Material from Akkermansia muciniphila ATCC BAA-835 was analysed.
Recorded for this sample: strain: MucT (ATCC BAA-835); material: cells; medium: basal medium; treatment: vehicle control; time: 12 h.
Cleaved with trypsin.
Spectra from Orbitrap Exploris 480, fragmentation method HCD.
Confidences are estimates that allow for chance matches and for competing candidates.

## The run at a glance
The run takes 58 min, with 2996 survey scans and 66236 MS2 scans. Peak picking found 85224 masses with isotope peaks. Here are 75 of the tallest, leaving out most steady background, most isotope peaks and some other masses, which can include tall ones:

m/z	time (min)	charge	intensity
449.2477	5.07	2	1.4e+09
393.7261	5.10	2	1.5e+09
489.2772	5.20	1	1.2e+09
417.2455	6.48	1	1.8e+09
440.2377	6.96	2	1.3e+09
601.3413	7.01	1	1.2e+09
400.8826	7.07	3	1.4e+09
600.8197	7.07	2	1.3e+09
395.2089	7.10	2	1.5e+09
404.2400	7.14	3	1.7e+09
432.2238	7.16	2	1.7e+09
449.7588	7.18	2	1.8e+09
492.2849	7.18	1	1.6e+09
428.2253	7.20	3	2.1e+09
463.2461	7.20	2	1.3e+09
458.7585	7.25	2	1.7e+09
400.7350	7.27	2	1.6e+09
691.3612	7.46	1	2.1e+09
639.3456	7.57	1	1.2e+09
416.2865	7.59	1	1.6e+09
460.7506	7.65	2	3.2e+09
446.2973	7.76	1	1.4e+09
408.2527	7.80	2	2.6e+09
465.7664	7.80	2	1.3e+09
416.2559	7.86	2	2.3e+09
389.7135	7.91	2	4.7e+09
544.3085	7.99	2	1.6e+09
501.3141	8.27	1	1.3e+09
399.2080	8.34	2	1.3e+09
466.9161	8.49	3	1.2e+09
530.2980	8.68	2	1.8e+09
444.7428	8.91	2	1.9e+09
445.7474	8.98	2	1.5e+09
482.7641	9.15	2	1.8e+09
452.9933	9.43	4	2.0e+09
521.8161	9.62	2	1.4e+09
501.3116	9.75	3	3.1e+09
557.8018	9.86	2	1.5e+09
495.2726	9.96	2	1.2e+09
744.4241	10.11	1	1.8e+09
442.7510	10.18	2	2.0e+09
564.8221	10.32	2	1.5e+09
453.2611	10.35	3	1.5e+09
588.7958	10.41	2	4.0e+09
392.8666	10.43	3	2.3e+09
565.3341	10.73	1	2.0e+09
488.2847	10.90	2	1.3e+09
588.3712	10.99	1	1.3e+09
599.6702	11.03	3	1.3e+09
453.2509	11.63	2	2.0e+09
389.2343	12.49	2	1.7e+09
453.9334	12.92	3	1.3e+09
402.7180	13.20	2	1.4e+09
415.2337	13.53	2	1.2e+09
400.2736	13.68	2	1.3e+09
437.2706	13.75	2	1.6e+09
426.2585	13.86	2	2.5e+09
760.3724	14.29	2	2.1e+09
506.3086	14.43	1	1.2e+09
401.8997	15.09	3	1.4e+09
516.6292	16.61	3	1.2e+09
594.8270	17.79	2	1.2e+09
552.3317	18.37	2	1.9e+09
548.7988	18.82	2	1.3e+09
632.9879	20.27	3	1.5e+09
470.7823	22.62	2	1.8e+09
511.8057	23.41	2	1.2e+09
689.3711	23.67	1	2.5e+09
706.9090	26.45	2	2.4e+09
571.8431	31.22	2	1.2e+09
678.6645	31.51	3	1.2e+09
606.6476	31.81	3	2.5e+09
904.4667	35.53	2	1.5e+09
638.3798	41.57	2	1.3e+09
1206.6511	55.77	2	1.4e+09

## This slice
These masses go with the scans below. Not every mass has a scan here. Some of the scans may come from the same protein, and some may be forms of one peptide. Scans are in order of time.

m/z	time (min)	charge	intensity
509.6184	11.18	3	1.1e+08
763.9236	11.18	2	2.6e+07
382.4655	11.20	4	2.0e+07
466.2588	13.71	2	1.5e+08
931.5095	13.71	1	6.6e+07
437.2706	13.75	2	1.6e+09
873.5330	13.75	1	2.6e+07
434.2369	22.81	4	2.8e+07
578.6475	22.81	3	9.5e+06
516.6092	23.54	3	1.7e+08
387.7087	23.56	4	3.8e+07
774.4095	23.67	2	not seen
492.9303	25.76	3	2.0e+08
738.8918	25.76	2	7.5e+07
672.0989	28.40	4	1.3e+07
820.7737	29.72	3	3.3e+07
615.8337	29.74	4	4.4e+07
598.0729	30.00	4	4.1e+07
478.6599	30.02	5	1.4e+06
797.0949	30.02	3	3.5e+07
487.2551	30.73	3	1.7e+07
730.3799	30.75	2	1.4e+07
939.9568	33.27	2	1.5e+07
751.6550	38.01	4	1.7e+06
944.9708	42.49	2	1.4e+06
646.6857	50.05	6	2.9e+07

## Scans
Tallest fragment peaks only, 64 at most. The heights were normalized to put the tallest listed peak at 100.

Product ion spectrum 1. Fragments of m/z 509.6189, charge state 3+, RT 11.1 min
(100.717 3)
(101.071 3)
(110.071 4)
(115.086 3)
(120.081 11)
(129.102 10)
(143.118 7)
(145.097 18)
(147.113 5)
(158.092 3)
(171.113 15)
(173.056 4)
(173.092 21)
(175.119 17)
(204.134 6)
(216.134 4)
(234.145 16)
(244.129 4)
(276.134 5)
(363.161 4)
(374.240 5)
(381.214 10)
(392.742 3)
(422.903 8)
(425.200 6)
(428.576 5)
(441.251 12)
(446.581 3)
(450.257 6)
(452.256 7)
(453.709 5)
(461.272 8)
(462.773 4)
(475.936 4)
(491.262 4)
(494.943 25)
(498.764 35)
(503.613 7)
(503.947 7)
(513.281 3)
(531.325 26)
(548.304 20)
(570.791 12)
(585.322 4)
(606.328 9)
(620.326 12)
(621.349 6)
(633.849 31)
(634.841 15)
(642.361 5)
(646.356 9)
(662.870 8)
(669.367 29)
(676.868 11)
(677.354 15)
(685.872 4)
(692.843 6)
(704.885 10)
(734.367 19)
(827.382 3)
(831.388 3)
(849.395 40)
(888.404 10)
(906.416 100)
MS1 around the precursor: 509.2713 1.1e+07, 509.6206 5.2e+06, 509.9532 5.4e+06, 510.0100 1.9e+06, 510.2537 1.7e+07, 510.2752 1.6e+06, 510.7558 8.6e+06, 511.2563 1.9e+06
Sequence: TAAPIRRDDGSVLR
ID confidence: firm
Alternatives: n/a
Marked peaks: 175.119 [y1 +R], 531.325 [y5], 646.356 [y6 +D], 642.361 [y11++], 428.576 [y11+++], 452.256 [y12+++ +A], 475.936 [y13+++ +A], 173.092 [b2 +TA], 244.129 [b3 +A], 441.251 [b8++], 498.764 [b9++ +D], 570.791 [b11++ +GS], 620.326 [b12++ +V], 676.868 [b13++ +L], 158.092 [y1-NH3], 585.322 [y10-NH3++], 633.849 [y11-NH3++], 669.367 [y12-NH3++], 704.885 [y13-NH3++], 145.097 [a2], 216.134 [a3], 503.613 [prec-H2O+++], 503.947 [prec-NH3+++]

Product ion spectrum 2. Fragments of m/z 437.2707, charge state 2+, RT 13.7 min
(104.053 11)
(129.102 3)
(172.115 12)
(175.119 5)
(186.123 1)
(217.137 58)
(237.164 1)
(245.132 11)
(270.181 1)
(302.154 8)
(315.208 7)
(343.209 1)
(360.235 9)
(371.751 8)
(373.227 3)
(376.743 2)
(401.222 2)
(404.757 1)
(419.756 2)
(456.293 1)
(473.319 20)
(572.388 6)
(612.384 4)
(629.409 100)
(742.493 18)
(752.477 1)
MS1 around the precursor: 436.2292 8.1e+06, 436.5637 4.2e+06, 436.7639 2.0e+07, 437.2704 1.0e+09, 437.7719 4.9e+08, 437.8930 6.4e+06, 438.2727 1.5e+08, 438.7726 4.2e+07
Sequence: MIGVIGKR
ID confidence: firm
Alternatives: n/a
Marked peaks: 175.119 [y1 +R], 360.235 [y3 +GK], 473.319 [y4 +I], 237.164 [y4++], 572.388 [y5 +V], 629.409 [y6 +G], 315.208 [y6++], 742.493 [y7 +I], 371.751 [y7++], 245.132 [b2 +MI], 302.154 [b3 +G], 401.222 [b4 +V], 343.209 [y3-NH3], 456.293 [y4-NH3], 612.384 [y6-NH3], 217.137 [a2], 373.227 [a4], 186.123 [GK internal], 270.181 [IGV internal], 104.053 [immonium M]

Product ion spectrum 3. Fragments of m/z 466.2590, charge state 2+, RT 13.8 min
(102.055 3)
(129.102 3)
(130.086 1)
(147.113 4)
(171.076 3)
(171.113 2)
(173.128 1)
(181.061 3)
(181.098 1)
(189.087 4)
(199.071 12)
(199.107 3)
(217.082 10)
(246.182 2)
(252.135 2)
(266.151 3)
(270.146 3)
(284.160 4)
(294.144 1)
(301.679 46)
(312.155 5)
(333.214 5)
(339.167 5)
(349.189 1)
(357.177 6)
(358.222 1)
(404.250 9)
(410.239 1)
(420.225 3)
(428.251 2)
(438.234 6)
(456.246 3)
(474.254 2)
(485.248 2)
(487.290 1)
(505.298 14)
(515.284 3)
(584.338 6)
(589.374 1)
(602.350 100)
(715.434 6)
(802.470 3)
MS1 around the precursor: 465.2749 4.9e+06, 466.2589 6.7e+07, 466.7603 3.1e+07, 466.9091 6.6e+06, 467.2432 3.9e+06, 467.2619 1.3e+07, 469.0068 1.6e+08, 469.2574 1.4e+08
Sequence: ESIPTASVK
ID confidence: firm
Alternatives: n/a
Marked peaks: 147.113 [y1 +K], 246.182 [y2 +V], 333.214 [y3 +S], 404.250 [y4 +A], 505.298 [y5 +T], 602.350 [y6 +P], 301.679 [y6++], 715.434 [y7 +I], 358.222 [y7++], 802.470 [y8 +S], 217.082 [b2 +ES], 129.102 [y1-H2O], 130.086 [y1-NH3], 487.290 [y5-H2O], 584.338 [y6-H2O], 199.071 [b2-H2O], 312.155 [b3-H2O], 102.055 [a1], 189.087 [a2], 171.113 [PT-CO internal], 181.098 [PT-H2O internal], 199.107 [PT internal], 252.135 [PTA-H2O internal], 270.146 [PTA internal], 357.177 [PTAS internal], 456.246 [PTASV internal]

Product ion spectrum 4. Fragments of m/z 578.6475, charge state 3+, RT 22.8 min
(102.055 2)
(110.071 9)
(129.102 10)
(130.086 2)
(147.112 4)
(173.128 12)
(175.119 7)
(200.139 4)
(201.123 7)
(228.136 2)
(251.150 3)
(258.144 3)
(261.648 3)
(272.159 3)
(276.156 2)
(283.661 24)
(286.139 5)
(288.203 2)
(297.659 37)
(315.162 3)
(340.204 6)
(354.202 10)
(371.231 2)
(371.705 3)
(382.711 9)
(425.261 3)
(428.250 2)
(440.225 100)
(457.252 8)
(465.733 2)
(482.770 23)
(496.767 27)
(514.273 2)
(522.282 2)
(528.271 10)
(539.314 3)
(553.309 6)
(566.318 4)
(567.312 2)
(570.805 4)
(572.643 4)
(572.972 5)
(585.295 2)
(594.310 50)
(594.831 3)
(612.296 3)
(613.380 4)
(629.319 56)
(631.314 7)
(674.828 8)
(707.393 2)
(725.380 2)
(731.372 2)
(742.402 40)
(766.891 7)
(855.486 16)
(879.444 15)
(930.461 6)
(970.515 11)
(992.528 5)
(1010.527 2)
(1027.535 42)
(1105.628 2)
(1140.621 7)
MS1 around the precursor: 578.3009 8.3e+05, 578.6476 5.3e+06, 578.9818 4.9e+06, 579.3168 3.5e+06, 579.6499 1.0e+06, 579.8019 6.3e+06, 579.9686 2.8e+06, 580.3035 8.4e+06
Sequence: TRQAHIGDIITCHIR
ID confidence: firm
Alternatives: n/a
Marked peaks: 175.119 [y1 +R], 288.203 [y2 +I], 425.261 [y3 +H], 528.271 [y4 +C], 629.319 [y5 +T], 315.162 [y5++], 742.402 [y6 +I], 371.705 [y6++], 855.486 [y7 +I], 428.250 [y7++], 970.515 [y8 +D], 1027.535 [y9 +G], 514.273 [y9++], 1140.621 [y10 +I], 457.252 [b4], 594.310 [b5 +H], 297.659 [b5++], 707.393 [b6 +I], 354.202 [b6++], 382.711 [b7++ +G], 879.444 [b8 +D], 440.225 [b8++], 992.528 [b9 +I], 496.767 [b9++], 553.309 [b10++ +I], 612.296 [y5-NH3], 725.380 [y6-NH3], 594.831 [b11-H2O++], 566.318 [a5], 572.643 [prec-H2O+++], 572.972 [prec-NH3+++], 251.150 [HI internal], 286.139 [IGD internal], 110.071 [immonium H]

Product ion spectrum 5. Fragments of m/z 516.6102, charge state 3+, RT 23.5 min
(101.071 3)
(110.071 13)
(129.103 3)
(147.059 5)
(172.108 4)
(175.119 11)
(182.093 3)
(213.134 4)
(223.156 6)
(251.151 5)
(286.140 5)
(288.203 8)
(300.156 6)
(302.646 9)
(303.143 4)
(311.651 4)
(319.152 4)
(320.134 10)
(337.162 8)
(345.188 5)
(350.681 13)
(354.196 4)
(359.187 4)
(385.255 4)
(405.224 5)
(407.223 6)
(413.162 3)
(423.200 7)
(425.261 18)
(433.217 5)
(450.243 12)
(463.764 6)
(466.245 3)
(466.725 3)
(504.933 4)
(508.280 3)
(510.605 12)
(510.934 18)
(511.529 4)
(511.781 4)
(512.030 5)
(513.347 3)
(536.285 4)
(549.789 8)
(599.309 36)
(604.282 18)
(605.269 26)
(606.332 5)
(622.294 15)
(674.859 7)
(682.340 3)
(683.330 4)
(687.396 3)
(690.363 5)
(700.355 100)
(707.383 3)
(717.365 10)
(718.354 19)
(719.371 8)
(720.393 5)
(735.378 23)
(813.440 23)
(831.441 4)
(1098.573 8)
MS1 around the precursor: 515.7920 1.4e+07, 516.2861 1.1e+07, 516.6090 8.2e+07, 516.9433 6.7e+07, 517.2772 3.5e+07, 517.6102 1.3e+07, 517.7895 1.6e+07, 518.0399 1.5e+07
Compared with scan 4, the neutral mass is about 186.11 Da lighter. Recurring here: that scan's y1, y2 and y3.
Sequence: QAHIGDIITC[Propionamide]HIR
ID confidence: good
Alternatives: n/a
Marked peaks: 175.119 [y1 +R], 288.203 [y2 +I], 425.261 [y3 +H], 213.134 [y3++], 599.309 [y4 +C[Propionamide]], 300.156 [y4++], 700.355 [y5 +T], 350.681 [y5++], 813.440 [y6 +I], 407.223 [y6++], 463.764 [y7++ +I], 1098.573 [y9 +GD], 549.789 [y9++], 606.332 [y10++ +I], 674.859 [y11++ +H], 337.162 [b3 +QAH], 450.243 [b4 +I], 622.294 [b6 +GD], 311.651 [b6++], 735.378 [b7 +I], 682.340 [y5-H2O], 683.330 [y5-NH3], 182.093 [b2-H2O], 319.152 [b3-H2O], 320.134 [b3-NH3], 433.217 [b4-NH3], 604.282 [b6-H2O], 605.269 [b6-NH3], 302.646 [b6-H2O++], 717.365 [b7-H2O], 718.354 [b7-NH3], 359.187 [b7-H2O++], 831.441 [b8-NH3], 101.071 [a1], 172.108 [a2], 707.383 [a7], 510.605 [prec-H2O+++], 510.934 [prec-NH3+++], 223.156 [HI-CO internal], 251.151 [HI internal], 286.140 [IGD internal], 413.162 [TC[Propionamide]H internal], 423.200 [HIGD internal], 110.071 [immonium H]

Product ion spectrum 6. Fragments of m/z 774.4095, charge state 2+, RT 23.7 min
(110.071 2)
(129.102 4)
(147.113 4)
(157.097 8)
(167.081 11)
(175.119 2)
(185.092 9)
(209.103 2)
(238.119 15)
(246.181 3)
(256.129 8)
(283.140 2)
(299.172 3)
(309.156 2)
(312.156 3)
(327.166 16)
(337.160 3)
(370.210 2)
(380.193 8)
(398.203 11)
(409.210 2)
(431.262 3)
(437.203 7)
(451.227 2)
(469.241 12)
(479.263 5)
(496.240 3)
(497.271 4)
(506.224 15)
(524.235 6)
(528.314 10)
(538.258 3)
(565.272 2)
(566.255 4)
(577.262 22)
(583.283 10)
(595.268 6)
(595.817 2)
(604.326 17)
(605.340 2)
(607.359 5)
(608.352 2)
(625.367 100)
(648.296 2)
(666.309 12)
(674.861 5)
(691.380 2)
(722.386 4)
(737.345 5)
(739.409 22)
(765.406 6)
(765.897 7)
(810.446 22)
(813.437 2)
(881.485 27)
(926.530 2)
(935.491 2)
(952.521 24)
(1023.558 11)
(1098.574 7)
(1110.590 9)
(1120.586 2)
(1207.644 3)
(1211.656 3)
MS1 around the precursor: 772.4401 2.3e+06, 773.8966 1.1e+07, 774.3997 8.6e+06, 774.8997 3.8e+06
Sequence: QAHIGDIITC[Propionamide]HIR
ID confidence: speculative
Alternatives: n/a
Marked peaks: 175.119 [y1 +R], 813.437 [y6], 926.530 [y7 +I], 1098.574 [y9 +GD], 1211.656 [y10 +I], 674.861 [y11++ +H], 337.160 [b3 +QAH], 1023.558 [y8-H2O], 765.406 [prec-H2O++], 765.897 [prec-NH3++], 110.071 [immonium H]

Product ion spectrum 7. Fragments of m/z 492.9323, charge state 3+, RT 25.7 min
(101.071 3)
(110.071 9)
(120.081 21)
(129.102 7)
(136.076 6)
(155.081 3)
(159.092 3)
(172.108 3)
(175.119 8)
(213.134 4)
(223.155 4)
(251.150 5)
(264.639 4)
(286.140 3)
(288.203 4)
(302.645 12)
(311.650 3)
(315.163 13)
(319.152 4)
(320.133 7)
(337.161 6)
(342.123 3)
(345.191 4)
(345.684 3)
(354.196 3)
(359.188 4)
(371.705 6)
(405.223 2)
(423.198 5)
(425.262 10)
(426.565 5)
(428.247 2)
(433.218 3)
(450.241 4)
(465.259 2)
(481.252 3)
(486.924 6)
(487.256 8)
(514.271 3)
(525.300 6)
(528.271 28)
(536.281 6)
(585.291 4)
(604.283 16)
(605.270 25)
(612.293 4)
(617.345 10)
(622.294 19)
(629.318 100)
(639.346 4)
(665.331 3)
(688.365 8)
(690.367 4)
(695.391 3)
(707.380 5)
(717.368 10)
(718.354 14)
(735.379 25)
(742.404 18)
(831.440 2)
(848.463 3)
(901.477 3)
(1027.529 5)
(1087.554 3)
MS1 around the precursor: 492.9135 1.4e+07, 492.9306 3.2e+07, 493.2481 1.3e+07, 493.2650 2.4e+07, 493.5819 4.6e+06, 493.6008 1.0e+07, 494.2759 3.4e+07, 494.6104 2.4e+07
Compared with scan 5, this peptide measures about 71.03 Da lighter. Recurring here: that scan's b4, b6, b6++, b7, y1, y2, y3 and y3++. Moved by the same mass, divided by the ion's charge: scan 5's y4 to 528.271, y4++ to 264.639, y5 to 629.318, y5++ to 315.163, y6 to 742.404.
Sequence: QAHIGDIITCHIR
ID confidence: firm
Alternatives: n/a
Marked peaks: 175.119 [y1 +R], 288.203 [y2 +I], 425.262 [y3 +H], 213.134 [y3++], 528.271 [y4 +C], 264.639 [y4++], 629.318 [y5 +T], 315.163 [y5++], 742.404 [y6 +I], 371.705 [y6++], 428.247 [y7++ +I], 1027.529 [y9 +GD], 514.271 [y9++], 639.346 [y11++ +HI], 426.565 [y11+++], 337.161 [b3 +QAH], 450.241 [b4 +I], 622.294 [b6 +GD], 311.650 [b6++], 735.379 [b7 +I], 848.463 [b8 +I], 612.293 [y5-NH3], 319.152 [b3-H2O], 320.133 [b3-NH3], 433.218 [b4-NH3], 604.283 [b6-H2O], 605.270 [b6-NH3], 302.645 [b6-H2O++], 717.368 [b7-H2O], 718.354 [b7-NH3], 359.188 [b7-H2O++], 831.440 [b8-NH3], 101.071 [a1], 172.108 [a2], 707.380 [a7], 486.924 [prec-H2O+++], 487.256 [prec-NH3+++], 223.155 [HI-CO internal], 251.150 [HI internal], 286.140 [IGD internal], 342.123 [TCH internal], 423.198 [HIGD internal], 110.071 [immonium H]
Probably mixed in: FGGQWNVYSYKK [z=3] - 525.300 [y4], 688.365 [y5], 901.477 [y7], 1087.554 [y8]

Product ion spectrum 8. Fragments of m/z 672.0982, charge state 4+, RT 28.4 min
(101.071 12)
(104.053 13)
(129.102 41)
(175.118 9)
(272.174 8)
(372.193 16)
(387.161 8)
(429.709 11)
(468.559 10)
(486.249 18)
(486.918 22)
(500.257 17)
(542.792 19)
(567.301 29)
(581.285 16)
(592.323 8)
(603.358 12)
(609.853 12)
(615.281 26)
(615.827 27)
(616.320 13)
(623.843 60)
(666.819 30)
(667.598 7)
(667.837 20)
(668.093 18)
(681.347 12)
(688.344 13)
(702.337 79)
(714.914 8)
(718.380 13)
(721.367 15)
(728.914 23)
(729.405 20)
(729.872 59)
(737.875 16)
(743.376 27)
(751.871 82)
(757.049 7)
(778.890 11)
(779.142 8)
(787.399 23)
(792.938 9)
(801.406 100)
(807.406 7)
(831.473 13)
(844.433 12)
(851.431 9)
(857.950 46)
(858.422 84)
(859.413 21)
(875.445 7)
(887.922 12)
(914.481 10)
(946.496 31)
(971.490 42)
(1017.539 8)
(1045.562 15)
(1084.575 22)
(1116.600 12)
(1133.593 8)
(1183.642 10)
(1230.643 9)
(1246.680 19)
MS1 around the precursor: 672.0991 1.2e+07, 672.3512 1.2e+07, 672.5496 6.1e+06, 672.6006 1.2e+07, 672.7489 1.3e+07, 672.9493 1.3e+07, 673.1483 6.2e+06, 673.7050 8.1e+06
Sequence: RDDGSVLRFDGNAVVIIDKDNNPR
ID confidence: firm
Alternatives: n/a
Marked peaks: 175.118 [y1 +R], 272.174 [y2 +P], 500.257 [y4 +NN], 615.281 [y5 +D], 429.709 [y7++ +DK], 971.490 [y8 +I], 486.249 [y8++], 1084.575 [y9 +I], 542.792 [y9++], 1183.642 [y10 +V], 592.323 [y10++], 387.161 [b3 +RDD], 743.376 [b7], 372.193 [b7++], 581.285 [b10++ +RFD], 666.819 [b12++ +GN], 702.337 [b13++ +A], 468.559 [b13+++], 751.871 [b14++ +V], 801.406 [b15++ +V], 857.950 [b16++ +I], 914.481 [b17++ +I], 667.598 [prec-H2O++++], 667.837 [prec-NH3++++], 668.093 [prec-NH3++++ isotope]
Probably mixed in: TKDYVIRQELPLQSNDPMNAVDLDTAQKR [z=5] - 603.358 [y5], 718.380 [y6], 831.473 [y7], 946.496 [y8], 1045.562 [y9], 1116.600 [y10], 1133.593 [b9], 1230.643 [y11], 1246.680 [b10]

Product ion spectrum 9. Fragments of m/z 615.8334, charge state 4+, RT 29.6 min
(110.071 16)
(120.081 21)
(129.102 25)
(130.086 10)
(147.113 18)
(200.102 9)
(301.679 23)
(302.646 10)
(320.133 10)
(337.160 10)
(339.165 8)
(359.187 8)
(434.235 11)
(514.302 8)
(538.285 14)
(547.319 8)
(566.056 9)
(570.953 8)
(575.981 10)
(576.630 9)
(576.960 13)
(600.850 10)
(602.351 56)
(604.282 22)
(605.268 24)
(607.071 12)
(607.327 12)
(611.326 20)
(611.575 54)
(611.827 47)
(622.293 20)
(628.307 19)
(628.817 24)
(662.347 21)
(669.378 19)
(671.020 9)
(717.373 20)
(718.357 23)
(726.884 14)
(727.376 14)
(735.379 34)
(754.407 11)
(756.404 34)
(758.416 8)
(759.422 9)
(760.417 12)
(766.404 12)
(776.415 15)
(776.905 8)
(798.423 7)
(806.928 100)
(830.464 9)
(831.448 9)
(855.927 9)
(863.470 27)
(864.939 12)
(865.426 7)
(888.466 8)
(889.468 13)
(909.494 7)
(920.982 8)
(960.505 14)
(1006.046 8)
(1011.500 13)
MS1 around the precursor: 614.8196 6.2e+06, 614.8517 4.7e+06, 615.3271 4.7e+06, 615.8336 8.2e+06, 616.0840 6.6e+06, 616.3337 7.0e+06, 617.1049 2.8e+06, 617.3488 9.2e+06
Compared with scan 5, the neutral mass is about 912.50 Da heavier. Recurring here: that scan's b3, b6 and b7. Shifted by that mass, divided by the ion's charge: scan 5's y3++ to 669.378 (y12++ here), y4++ to 756.404 (y13++ here), y5++ to 806.928 (y14++ here), y6++ to 863.470 (y15++ here), y9++ to 1006.046 (y18++ here).
Sequence: QAHIGDIITC[Propionamide]HIRESIPTASVK
ID confidence: fair
Alternatives: n/a
Marked peaks: 147.113 [y1 +K], 602.351 [y6], 301.679 [y6++], 600.850 [y11++], 669.378 [y12++ +H], 756.404 [y13++ +C[Propionamide]], 806.928 [y14++ +T], 538.285 [y14+++], 863.470 [y15++ +I], 575.981 [y15+++], 1006.046 [y18++ +GDI], 671.020 [y18+++], 754.407 [y20+++ +HI], 566.056 [y20++++], 200.102 [b2 +QA], 337.160 [b3 +H], 622.293 [b6 +IGD], 735.379 [b7 +I], 129.102 [y1-H2O], 130.086 [y1-NH3], 798.423 [y14-NH3++], 320.133 [b3-NH3], 604.282 [b6-H2O], 605.268 [b6-NH3], 302.646 [b6-H2O++], 717.373 [b7-H2O], 718.357 [b7-NH3], 359.187 [b7-H2O++], 864.939 [b15-NH3++], 920.982 [b16-H2O++], 611.326 [prec-H2O++++], 611.575 [prec-NH3++++], 110.071 [immonium H], 611.827 [prec-NH3++++ isotope]

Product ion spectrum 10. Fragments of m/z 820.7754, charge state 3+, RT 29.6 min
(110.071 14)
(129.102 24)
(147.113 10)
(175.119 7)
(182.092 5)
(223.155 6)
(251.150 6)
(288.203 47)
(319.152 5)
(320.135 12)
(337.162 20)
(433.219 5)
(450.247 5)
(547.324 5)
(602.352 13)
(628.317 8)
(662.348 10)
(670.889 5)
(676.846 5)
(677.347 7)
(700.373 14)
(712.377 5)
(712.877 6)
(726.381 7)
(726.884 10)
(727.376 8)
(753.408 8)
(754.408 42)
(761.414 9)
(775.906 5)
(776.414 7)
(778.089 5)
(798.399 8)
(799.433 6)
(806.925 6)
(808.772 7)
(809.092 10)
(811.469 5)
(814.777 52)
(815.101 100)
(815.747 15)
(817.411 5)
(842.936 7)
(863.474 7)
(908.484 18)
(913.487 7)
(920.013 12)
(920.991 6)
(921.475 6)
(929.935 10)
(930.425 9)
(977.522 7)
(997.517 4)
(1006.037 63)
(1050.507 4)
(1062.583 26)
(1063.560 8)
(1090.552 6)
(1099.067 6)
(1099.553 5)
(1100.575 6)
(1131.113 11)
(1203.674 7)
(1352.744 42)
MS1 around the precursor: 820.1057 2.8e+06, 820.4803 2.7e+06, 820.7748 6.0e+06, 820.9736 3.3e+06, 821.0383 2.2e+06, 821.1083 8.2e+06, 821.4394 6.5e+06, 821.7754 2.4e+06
Sequence: QAHIGDIITC[Propionamide]HIRESIPTASVK
ID confidence: speculative
Alternatives: n/a
Marked peaks: 147.113 [y1 +K], 602.352 [y6], 806.925 [y14++], 863.474 [y15++ +I], 920.013 [y16++ +I], 977.522 [y17++ +D], 1006.037 [y18++ +G], 1062.583 [y19++ +I], 1131.113 [y20++ +H], 754.408 [y20+++], 778.089 [y21+++ +A], 337.162 [b3 +QAH], 450.247 [b4 +I], 129.102 [y1-H2O], 997.517 [y18-NH3++], 182.092 [b2-H2O], 319.152 [b3-H2O], 320.135 [b3-NH3], 433.219 [b4-NH3], 920.991 [b16-H2O++], 921.475 [b16-NH3++], 1099.067 [b20-H2O++], 1099.553 [b20-NH3++], 814.777 [prec-H2O+++], 815.101 [prec-NH3+++], 223.155 [HI-CO internal], 251.150 [HI internal], 110.071 [immonium H]

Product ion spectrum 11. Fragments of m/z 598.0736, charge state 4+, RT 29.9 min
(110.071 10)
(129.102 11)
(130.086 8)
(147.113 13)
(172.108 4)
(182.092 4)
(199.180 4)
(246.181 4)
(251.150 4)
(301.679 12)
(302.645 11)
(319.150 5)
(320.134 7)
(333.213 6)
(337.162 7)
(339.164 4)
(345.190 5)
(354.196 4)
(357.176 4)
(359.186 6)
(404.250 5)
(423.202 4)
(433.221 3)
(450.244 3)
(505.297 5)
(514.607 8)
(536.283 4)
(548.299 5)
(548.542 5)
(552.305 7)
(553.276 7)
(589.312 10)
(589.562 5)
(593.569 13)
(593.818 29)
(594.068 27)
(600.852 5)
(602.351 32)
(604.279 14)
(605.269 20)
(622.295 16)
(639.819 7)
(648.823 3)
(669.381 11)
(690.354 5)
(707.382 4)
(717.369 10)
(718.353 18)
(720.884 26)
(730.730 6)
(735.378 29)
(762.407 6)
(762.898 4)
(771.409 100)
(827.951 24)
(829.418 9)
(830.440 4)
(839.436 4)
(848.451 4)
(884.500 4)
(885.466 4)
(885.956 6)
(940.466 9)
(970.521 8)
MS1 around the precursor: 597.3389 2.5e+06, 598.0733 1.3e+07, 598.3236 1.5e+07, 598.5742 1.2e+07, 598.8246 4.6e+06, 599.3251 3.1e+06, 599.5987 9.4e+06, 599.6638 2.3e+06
Compared with scan 7, the neutral mass is about 912.49 Da heavier. Recurring here: that scan's b3, b4, b6 and b7. Shifted by that mass, divided by the ion's charge: that scan's y3++ to 669.381 (y12++ here), y4++ to 720.884 (y13++ here), y5++ to 771.409 (y14++ here), y6++ to 827.951 (y15++ here), y7++ to 884.500 (y16++ here).
Sequence: QAHIGDIITCHIRESIPTASVK
ID confidence: firm
Alternatives: n/a
Marked peaks: 147.113 [y1 +K], 246.181 [y2 +V], 333.213 [y3 +S], 404.250 [y4 +A], 505.297 [y5 +T], 602.351 [y6 +P], 301.679 [y6++], 600.852 [y11++], 669.381 [y12++ +H], 720.884 [y13++ +C], 771.409 [y14++ +T], 514.607 [y14+++], 827.951 [y15++ +I], 552.305 [y15+++], 884.500 [y16++ +I], 970.521 [y18++ +GD], 730.730 [y20+++ +HI], 548.299 [y20++++], 337.162 [b3 +QAH], 450.244 [b4 +I], 622.295 [b6 +GD], 735.378 [b7 +I], 129.102 [y1-H2O], 130.086 [y1-NH3], 762.407 [y14-H2O++], 762.898 [y14-NH3++], 182.092 [b2-H2O], 319.150 [b3-H2O], 320.134 [b3-NH3], 433.221 [b4-NH3], 604.279 [b6-H2O], 605.269 [b6-NH3], 302.645 [b6-H2O++], 717.369 [b7-H2O], 718.353 [b7-NH3], 359.186 [b7-H2O++], 885.466 [b16-H2O++], 885.956 [b16-NH3++], 172.108 [a2], 707.382 [a7], 593.569 [prec-H2O++++], 593.818 [prec-NH3++++], 251.150 [HI internal], 357.176 [PTAS internal], 423.202 [HIGD internal], 110.071 [immonium H], 594.068 [prec-NH3++++ isotope]

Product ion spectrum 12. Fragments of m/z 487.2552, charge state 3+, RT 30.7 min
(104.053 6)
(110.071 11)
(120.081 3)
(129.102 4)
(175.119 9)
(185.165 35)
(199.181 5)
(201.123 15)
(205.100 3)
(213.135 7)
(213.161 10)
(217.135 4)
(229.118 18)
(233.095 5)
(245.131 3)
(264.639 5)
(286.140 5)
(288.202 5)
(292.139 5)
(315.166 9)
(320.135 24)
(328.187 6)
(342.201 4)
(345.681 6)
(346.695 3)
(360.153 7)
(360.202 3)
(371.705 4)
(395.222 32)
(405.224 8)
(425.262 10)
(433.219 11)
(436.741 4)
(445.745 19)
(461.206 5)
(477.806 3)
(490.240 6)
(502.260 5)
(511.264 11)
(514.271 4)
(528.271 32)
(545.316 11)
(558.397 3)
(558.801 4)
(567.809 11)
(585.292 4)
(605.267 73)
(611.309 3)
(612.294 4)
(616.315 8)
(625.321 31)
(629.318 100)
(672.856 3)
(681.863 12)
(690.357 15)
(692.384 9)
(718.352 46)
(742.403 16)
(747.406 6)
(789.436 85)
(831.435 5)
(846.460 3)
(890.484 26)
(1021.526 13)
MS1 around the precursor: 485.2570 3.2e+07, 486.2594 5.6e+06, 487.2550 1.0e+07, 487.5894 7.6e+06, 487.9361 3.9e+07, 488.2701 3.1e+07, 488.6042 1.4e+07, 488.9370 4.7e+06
Relative to scan 7, this peptide measures about 17.03 Da lighter. The peaks in common include scan 7's y3++, y4, y4++, y5, y5++, y6, y6++ and y9++. Moved by the same mass: that scan's b3 to 320.135, b4 to 433.219, b6 to 605.267, b7 to 718.352, b8 to 831.435.
Sequence: [Gln->pyro-Glu]-QAHIGDIITCHIR
ID confidence: firm
Alternatives: n/a
Marked peaks: 175.119 [y1 +R], 288.202 [y2 +I], 425.262 [y3 +H], 213.135 [y3++], 528.271 [y4 +C], 264.639 [y4++], 629.318 [y5 +T], 315.166 [y5++], 742.403 [y6 +I], 371.705 [y6++], 514.271 [y9++ +GDI], 320.135 [b3 +[Gln->pyro-Glu]-QAH], 433.219 [b4 +I], 490.240 [b5 +G], 605.267 [b6 +D], 718.352 [b7 +I], 831.435 [b8 +I], 611.309 [y5-H2O], 612.294 [y5-NH3], 292.139 [a3], 405.224 [a4], 690.357 [a7], 201.123 [DI-CO internal], 229.118 [DI internal], 286.140 [IGD internal], 342.201 [DII internal], 110.071 [immonium H]
Probably mixed in: VLDLMTPFGKGQR [z=3] - 213.161 [b2], 328.187 [b3], 545.316 [y5], 692.384 [y6], 789.436 [y7], 890.484 [y8], 1021.526 [y9]

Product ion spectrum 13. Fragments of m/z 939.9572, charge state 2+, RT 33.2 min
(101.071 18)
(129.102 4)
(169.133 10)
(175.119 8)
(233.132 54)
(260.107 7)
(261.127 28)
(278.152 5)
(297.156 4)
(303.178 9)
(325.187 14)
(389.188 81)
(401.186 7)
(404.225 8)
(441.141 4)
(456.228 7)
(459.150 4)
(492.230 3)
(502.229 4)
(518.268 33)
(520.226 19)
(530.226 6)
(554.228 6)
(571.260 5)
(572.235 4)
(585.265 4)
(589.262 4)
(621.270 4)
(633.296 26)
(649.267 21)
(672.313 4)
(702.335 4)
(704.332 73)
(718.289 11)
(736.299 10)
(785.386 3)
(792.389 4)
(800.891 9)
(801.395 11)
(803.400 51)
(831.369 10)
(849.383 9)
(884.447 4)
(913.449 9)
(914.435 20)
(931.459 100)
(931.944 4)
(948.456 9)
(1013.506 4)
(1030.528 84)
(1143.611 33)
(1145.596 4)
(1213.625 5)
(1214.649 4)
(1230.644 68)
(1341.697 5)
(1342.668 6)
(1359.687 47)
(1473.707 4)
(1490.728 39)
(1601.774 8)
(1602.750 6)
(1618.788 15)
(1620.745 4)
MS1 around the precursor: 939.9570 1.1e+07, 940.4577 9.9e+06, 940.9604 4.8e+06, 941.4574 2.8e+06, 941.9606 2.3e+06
Sequence: M[Oxidation]IQMESLVQVADNTGAR
ID confidence: firm
Alternatives: n/a
Marked peaks: 175.119 [y1 +R], 303.178 [y3 +GA], 404.225 [y4 +T], 518.268 [y5 +N], 633.296 [y6 +D], 704.332 [y7 +A], 803.400 [y8 +V], 931.459 [y9 +Q], 1030.528 [y10 +V], 1143.611 [y11 +L], 1230.644 [y12 +S], 1359.687 [y13 +E], 1490.728 [y14 +M], 1618.788 [y15 +Q], 261.127 [b2 +M[Oxidation]I], 389.188 [b3 +Q], 520.226 [b4 +M], 649.267 [b5 +E], 736.299 [b6 +S], 849.383 [b7 +L], 948.456 [b8 +V], 785.386 [y8-H2O], 913.449 [y9-H2O], 914.435 [y9-NH3], 1013.506 [y10-NH3], 1213.625 [y12-NH3], 1342.668 [y13-NH3], 1473.707 [y14-NH3], 800.891 [y15-H2O++], 325.187 [b3-CH4SO], 456.228 [b4-CH4SO], 718.289 [b6-H2O], 831.369 [b7-H2O], 233.132 [a2], 492.230 [a4], 621.270 [a5], 260.107 [QM internal], 101.071 [immonium Q], 801.395 [y15-H2O++ isotope]

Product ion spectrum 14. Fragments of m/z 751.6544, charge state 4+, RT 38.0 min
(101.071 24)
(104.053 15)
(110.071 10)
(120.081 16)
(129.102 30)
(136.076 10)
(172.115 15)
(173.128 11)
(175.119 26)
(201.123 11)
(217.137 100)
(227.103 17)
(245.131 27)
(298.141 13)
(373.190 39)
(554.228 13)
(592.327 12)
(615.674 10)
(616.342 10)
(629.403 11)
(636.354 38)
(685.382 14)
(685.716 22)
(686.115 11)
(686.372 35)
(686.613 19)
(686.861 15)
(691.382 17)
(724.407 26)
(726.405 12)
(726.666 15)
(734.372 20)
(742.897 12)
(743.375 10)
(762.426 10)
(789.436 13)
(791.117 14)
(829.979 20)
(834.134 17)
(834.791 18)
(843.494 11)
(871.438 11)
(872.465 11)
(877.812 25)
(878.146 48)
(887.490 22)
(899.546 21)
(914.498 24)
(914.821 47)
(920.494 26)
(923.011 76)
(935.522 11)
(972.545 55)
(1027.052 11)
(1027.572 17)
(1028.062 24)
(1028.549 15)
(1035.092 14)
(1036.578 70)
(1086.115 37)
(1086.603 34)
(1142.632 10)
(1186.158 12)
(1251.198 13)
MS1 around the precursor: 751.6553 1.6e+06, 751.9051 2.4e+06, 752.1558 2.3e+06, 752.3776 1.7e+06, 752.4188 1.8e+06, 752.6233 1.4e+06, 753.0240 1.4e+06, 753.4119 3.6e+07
Compared with scan 2, the neutral mass is about 2130.06 Da heavier. Shared peaks include scan 2's b2, y1 and y6.
Sequence: MIQMESLVQVADNTGARSAKMIGVIGKR
ID confidence: good
Alternatives: n/a
Marked peaks: 175.119 [y1 +R], 629.403 [y6], 829.979 [y16++], 887.490 [y17++ +D], 923.011 [y18++ +A], 615.674 [y18+++], 972.545 [y19++ +V], 1036.578 [y20++ +Q], 691.382 [y20+++], 1086.115 [y21++ +V], 724.407 [y21+++], 1142.632 [y22++ +L], 1186.158 [y23++ +S], 791.117 [y23+++], 834.134 [y24+++ +E], 877.812 [y25+++ +M], 920.494 [y26+++ +Q], 245.131 [b2 +MI], 373.190 [b3 +Q], 914.498 [y18-NH3++], 1027.572 [y20-H2O++], 1028.062 [y20-NH3++], 217.137 [a2], 173.128 [SL-CO internal], 201.123 [SL internal], 101.071 [immonium Q], 104.053 [immonium M], 878.146 [y25+++ isotope]

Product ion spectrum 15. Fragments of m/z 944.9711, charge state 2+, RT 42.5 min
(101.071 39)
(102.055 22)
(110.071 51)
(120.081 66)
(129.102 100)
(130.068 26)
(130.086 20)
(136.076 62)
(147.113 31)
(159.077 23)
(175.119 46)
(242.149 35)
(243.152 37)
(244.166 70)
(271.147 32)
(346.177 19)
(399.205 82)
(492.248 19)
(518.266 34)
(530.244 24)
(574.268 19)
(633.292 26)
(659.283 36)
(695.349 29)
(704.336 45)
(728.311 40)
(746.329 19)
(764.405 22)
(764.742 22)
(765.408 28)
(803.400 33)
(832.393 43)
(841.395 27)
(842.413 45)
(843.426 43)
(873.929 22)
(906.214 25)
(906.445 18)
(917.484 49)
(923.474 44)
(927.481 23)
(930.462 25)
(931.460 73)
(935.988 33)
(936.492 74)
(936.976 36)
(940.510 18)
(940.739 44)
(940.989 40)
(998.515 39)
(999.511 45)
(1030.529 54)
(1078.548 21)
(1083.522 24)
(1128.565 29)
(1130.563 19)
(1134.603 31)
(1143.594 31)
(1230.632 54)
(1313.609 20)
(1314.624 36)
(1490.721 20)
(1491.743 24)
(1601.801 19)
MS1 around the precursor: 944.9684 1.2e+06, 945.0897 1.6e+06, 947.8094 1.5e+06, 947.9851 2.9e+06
Against scan 13, this peptide measures about 10.03 Da heavier. Recurring here: that scan's y6, y7, y8, y9, y10, y11, y12 and y14. Moved by the same mass: scan 13's b2 to 271.147, b3 to 399.205, b4 to 530.244, b5 to 659.283, b6 to 746.329.
Sequence: [Delta:H(2)C(2)]-MIQMESLVQVADNTGAR
ID confidence: good
Alternatives: n/a
Marked peaks: 175.119 [y1 +R], 518.266 [y5], 633.292 [y6 +D], 704.336 [y7 +A], 803.400 [y8 +V], 931.460 [y9 +Q], 1030.529 [y10 +V], 1143.594 [y11 +L], 1230.632 [y12 +S], 1490.721 [y14 +ME], 271.147 [b2 +[Delta:H(2)C(2)]-MI], 399.205 [b3 +Q], 530.244 [b4 +M], 659.283 [b5 +E], 746.329 [b6 +S], 728.311 [b6-H2O], 841.395 [b7-H2O], 130.068 [a1], 243.152 [a2], 101.071 [immonium Q], 102.055 [immonium E]

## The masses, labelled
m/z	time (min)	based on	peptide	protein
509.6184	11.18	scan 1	TAAPIRRDDGSVLR	rplN
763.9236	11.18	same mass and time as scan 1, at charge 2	TAAPIRRDDGSVLR	rplN
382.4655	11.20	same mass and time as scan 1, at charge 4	TAAPIRRDDGSVLR	rplN
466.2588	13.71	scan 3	ESIPTASVK	rplN
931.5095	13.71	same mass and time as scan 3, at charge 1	ESIPTASVK	rplN
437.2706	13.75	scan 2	MIGVIGKR	rplN
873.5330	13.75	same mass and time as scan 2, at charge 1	MIGVIGKR	rplN
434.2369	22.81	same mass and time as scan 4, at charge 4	TRQAHIGDIITCHIR	rplN
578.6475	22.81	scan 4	TRQAHIGDIITCHIR	rplN
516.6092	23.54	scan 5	QAHIGDIITC[Propionamide]HIR	rplN
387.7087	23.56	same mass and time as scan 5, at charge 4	QAHIGDIITC[Propionamide]HIR	rplN
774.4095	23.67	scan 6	QAHIGDIITC[Propionamide]HIR (only a guess)	rplN, if the peptide is right
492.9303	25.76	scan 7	QAHIGDIITCHIR	rplN
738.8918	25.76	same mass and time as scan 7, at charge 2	QAHIGDIITCHIR	rplN
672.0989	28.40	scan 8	RDDGSVLRFDGNAVVIIDKDNNPR	rplN
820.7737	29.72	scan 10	QAHIGDIITC[Propionamide]HIRESIPTASVK (only a guess)	rplN, if the peptide is right
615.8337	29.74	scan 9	QAHIGDIITC[Propionamide]HIRESIPTASVK (uncertain)	rplN, if the peptide is right
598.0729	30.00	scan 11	QAHIGDIITCHIRESIPTASVK	rplN
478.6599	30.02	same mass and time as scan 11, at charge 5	QAHIGDIITCHIRESIPTASVK	rplN
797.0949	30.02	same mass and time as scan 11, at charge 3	QAHIGDIITCHIRESIPTASVK	rplN
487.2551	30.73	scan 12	[Gln->pyro-Glu]-QAHIGDIITCHIR	rplN
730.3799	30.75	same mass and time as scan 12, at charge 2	[Gln->pyro-Glu]-QAHIGDIITCHIR	rplN
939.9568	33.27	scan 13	M[Oxidation]IQMESLVQVADNTGAR	rplN
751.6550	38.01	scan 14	MIQMESLVQVADNTGARSAKMIGVIGKR	rplN
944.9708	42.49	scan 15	[Delta:H(2)C(2)]-MIQMESLVQVADNTGAR	rplN
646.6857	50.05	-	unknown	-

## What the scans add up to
- Scans 1, 2, 3, 4, 5, 7, 8, 11, 12, 13, 14 and 15: 9 peptides of Large ribosomal subunit protein uL14 (rplN, B2UMS9). These scans cover residues 1-52 and 64-93 of its 121 residues. Scans 6, 9 and 10 may belong here too.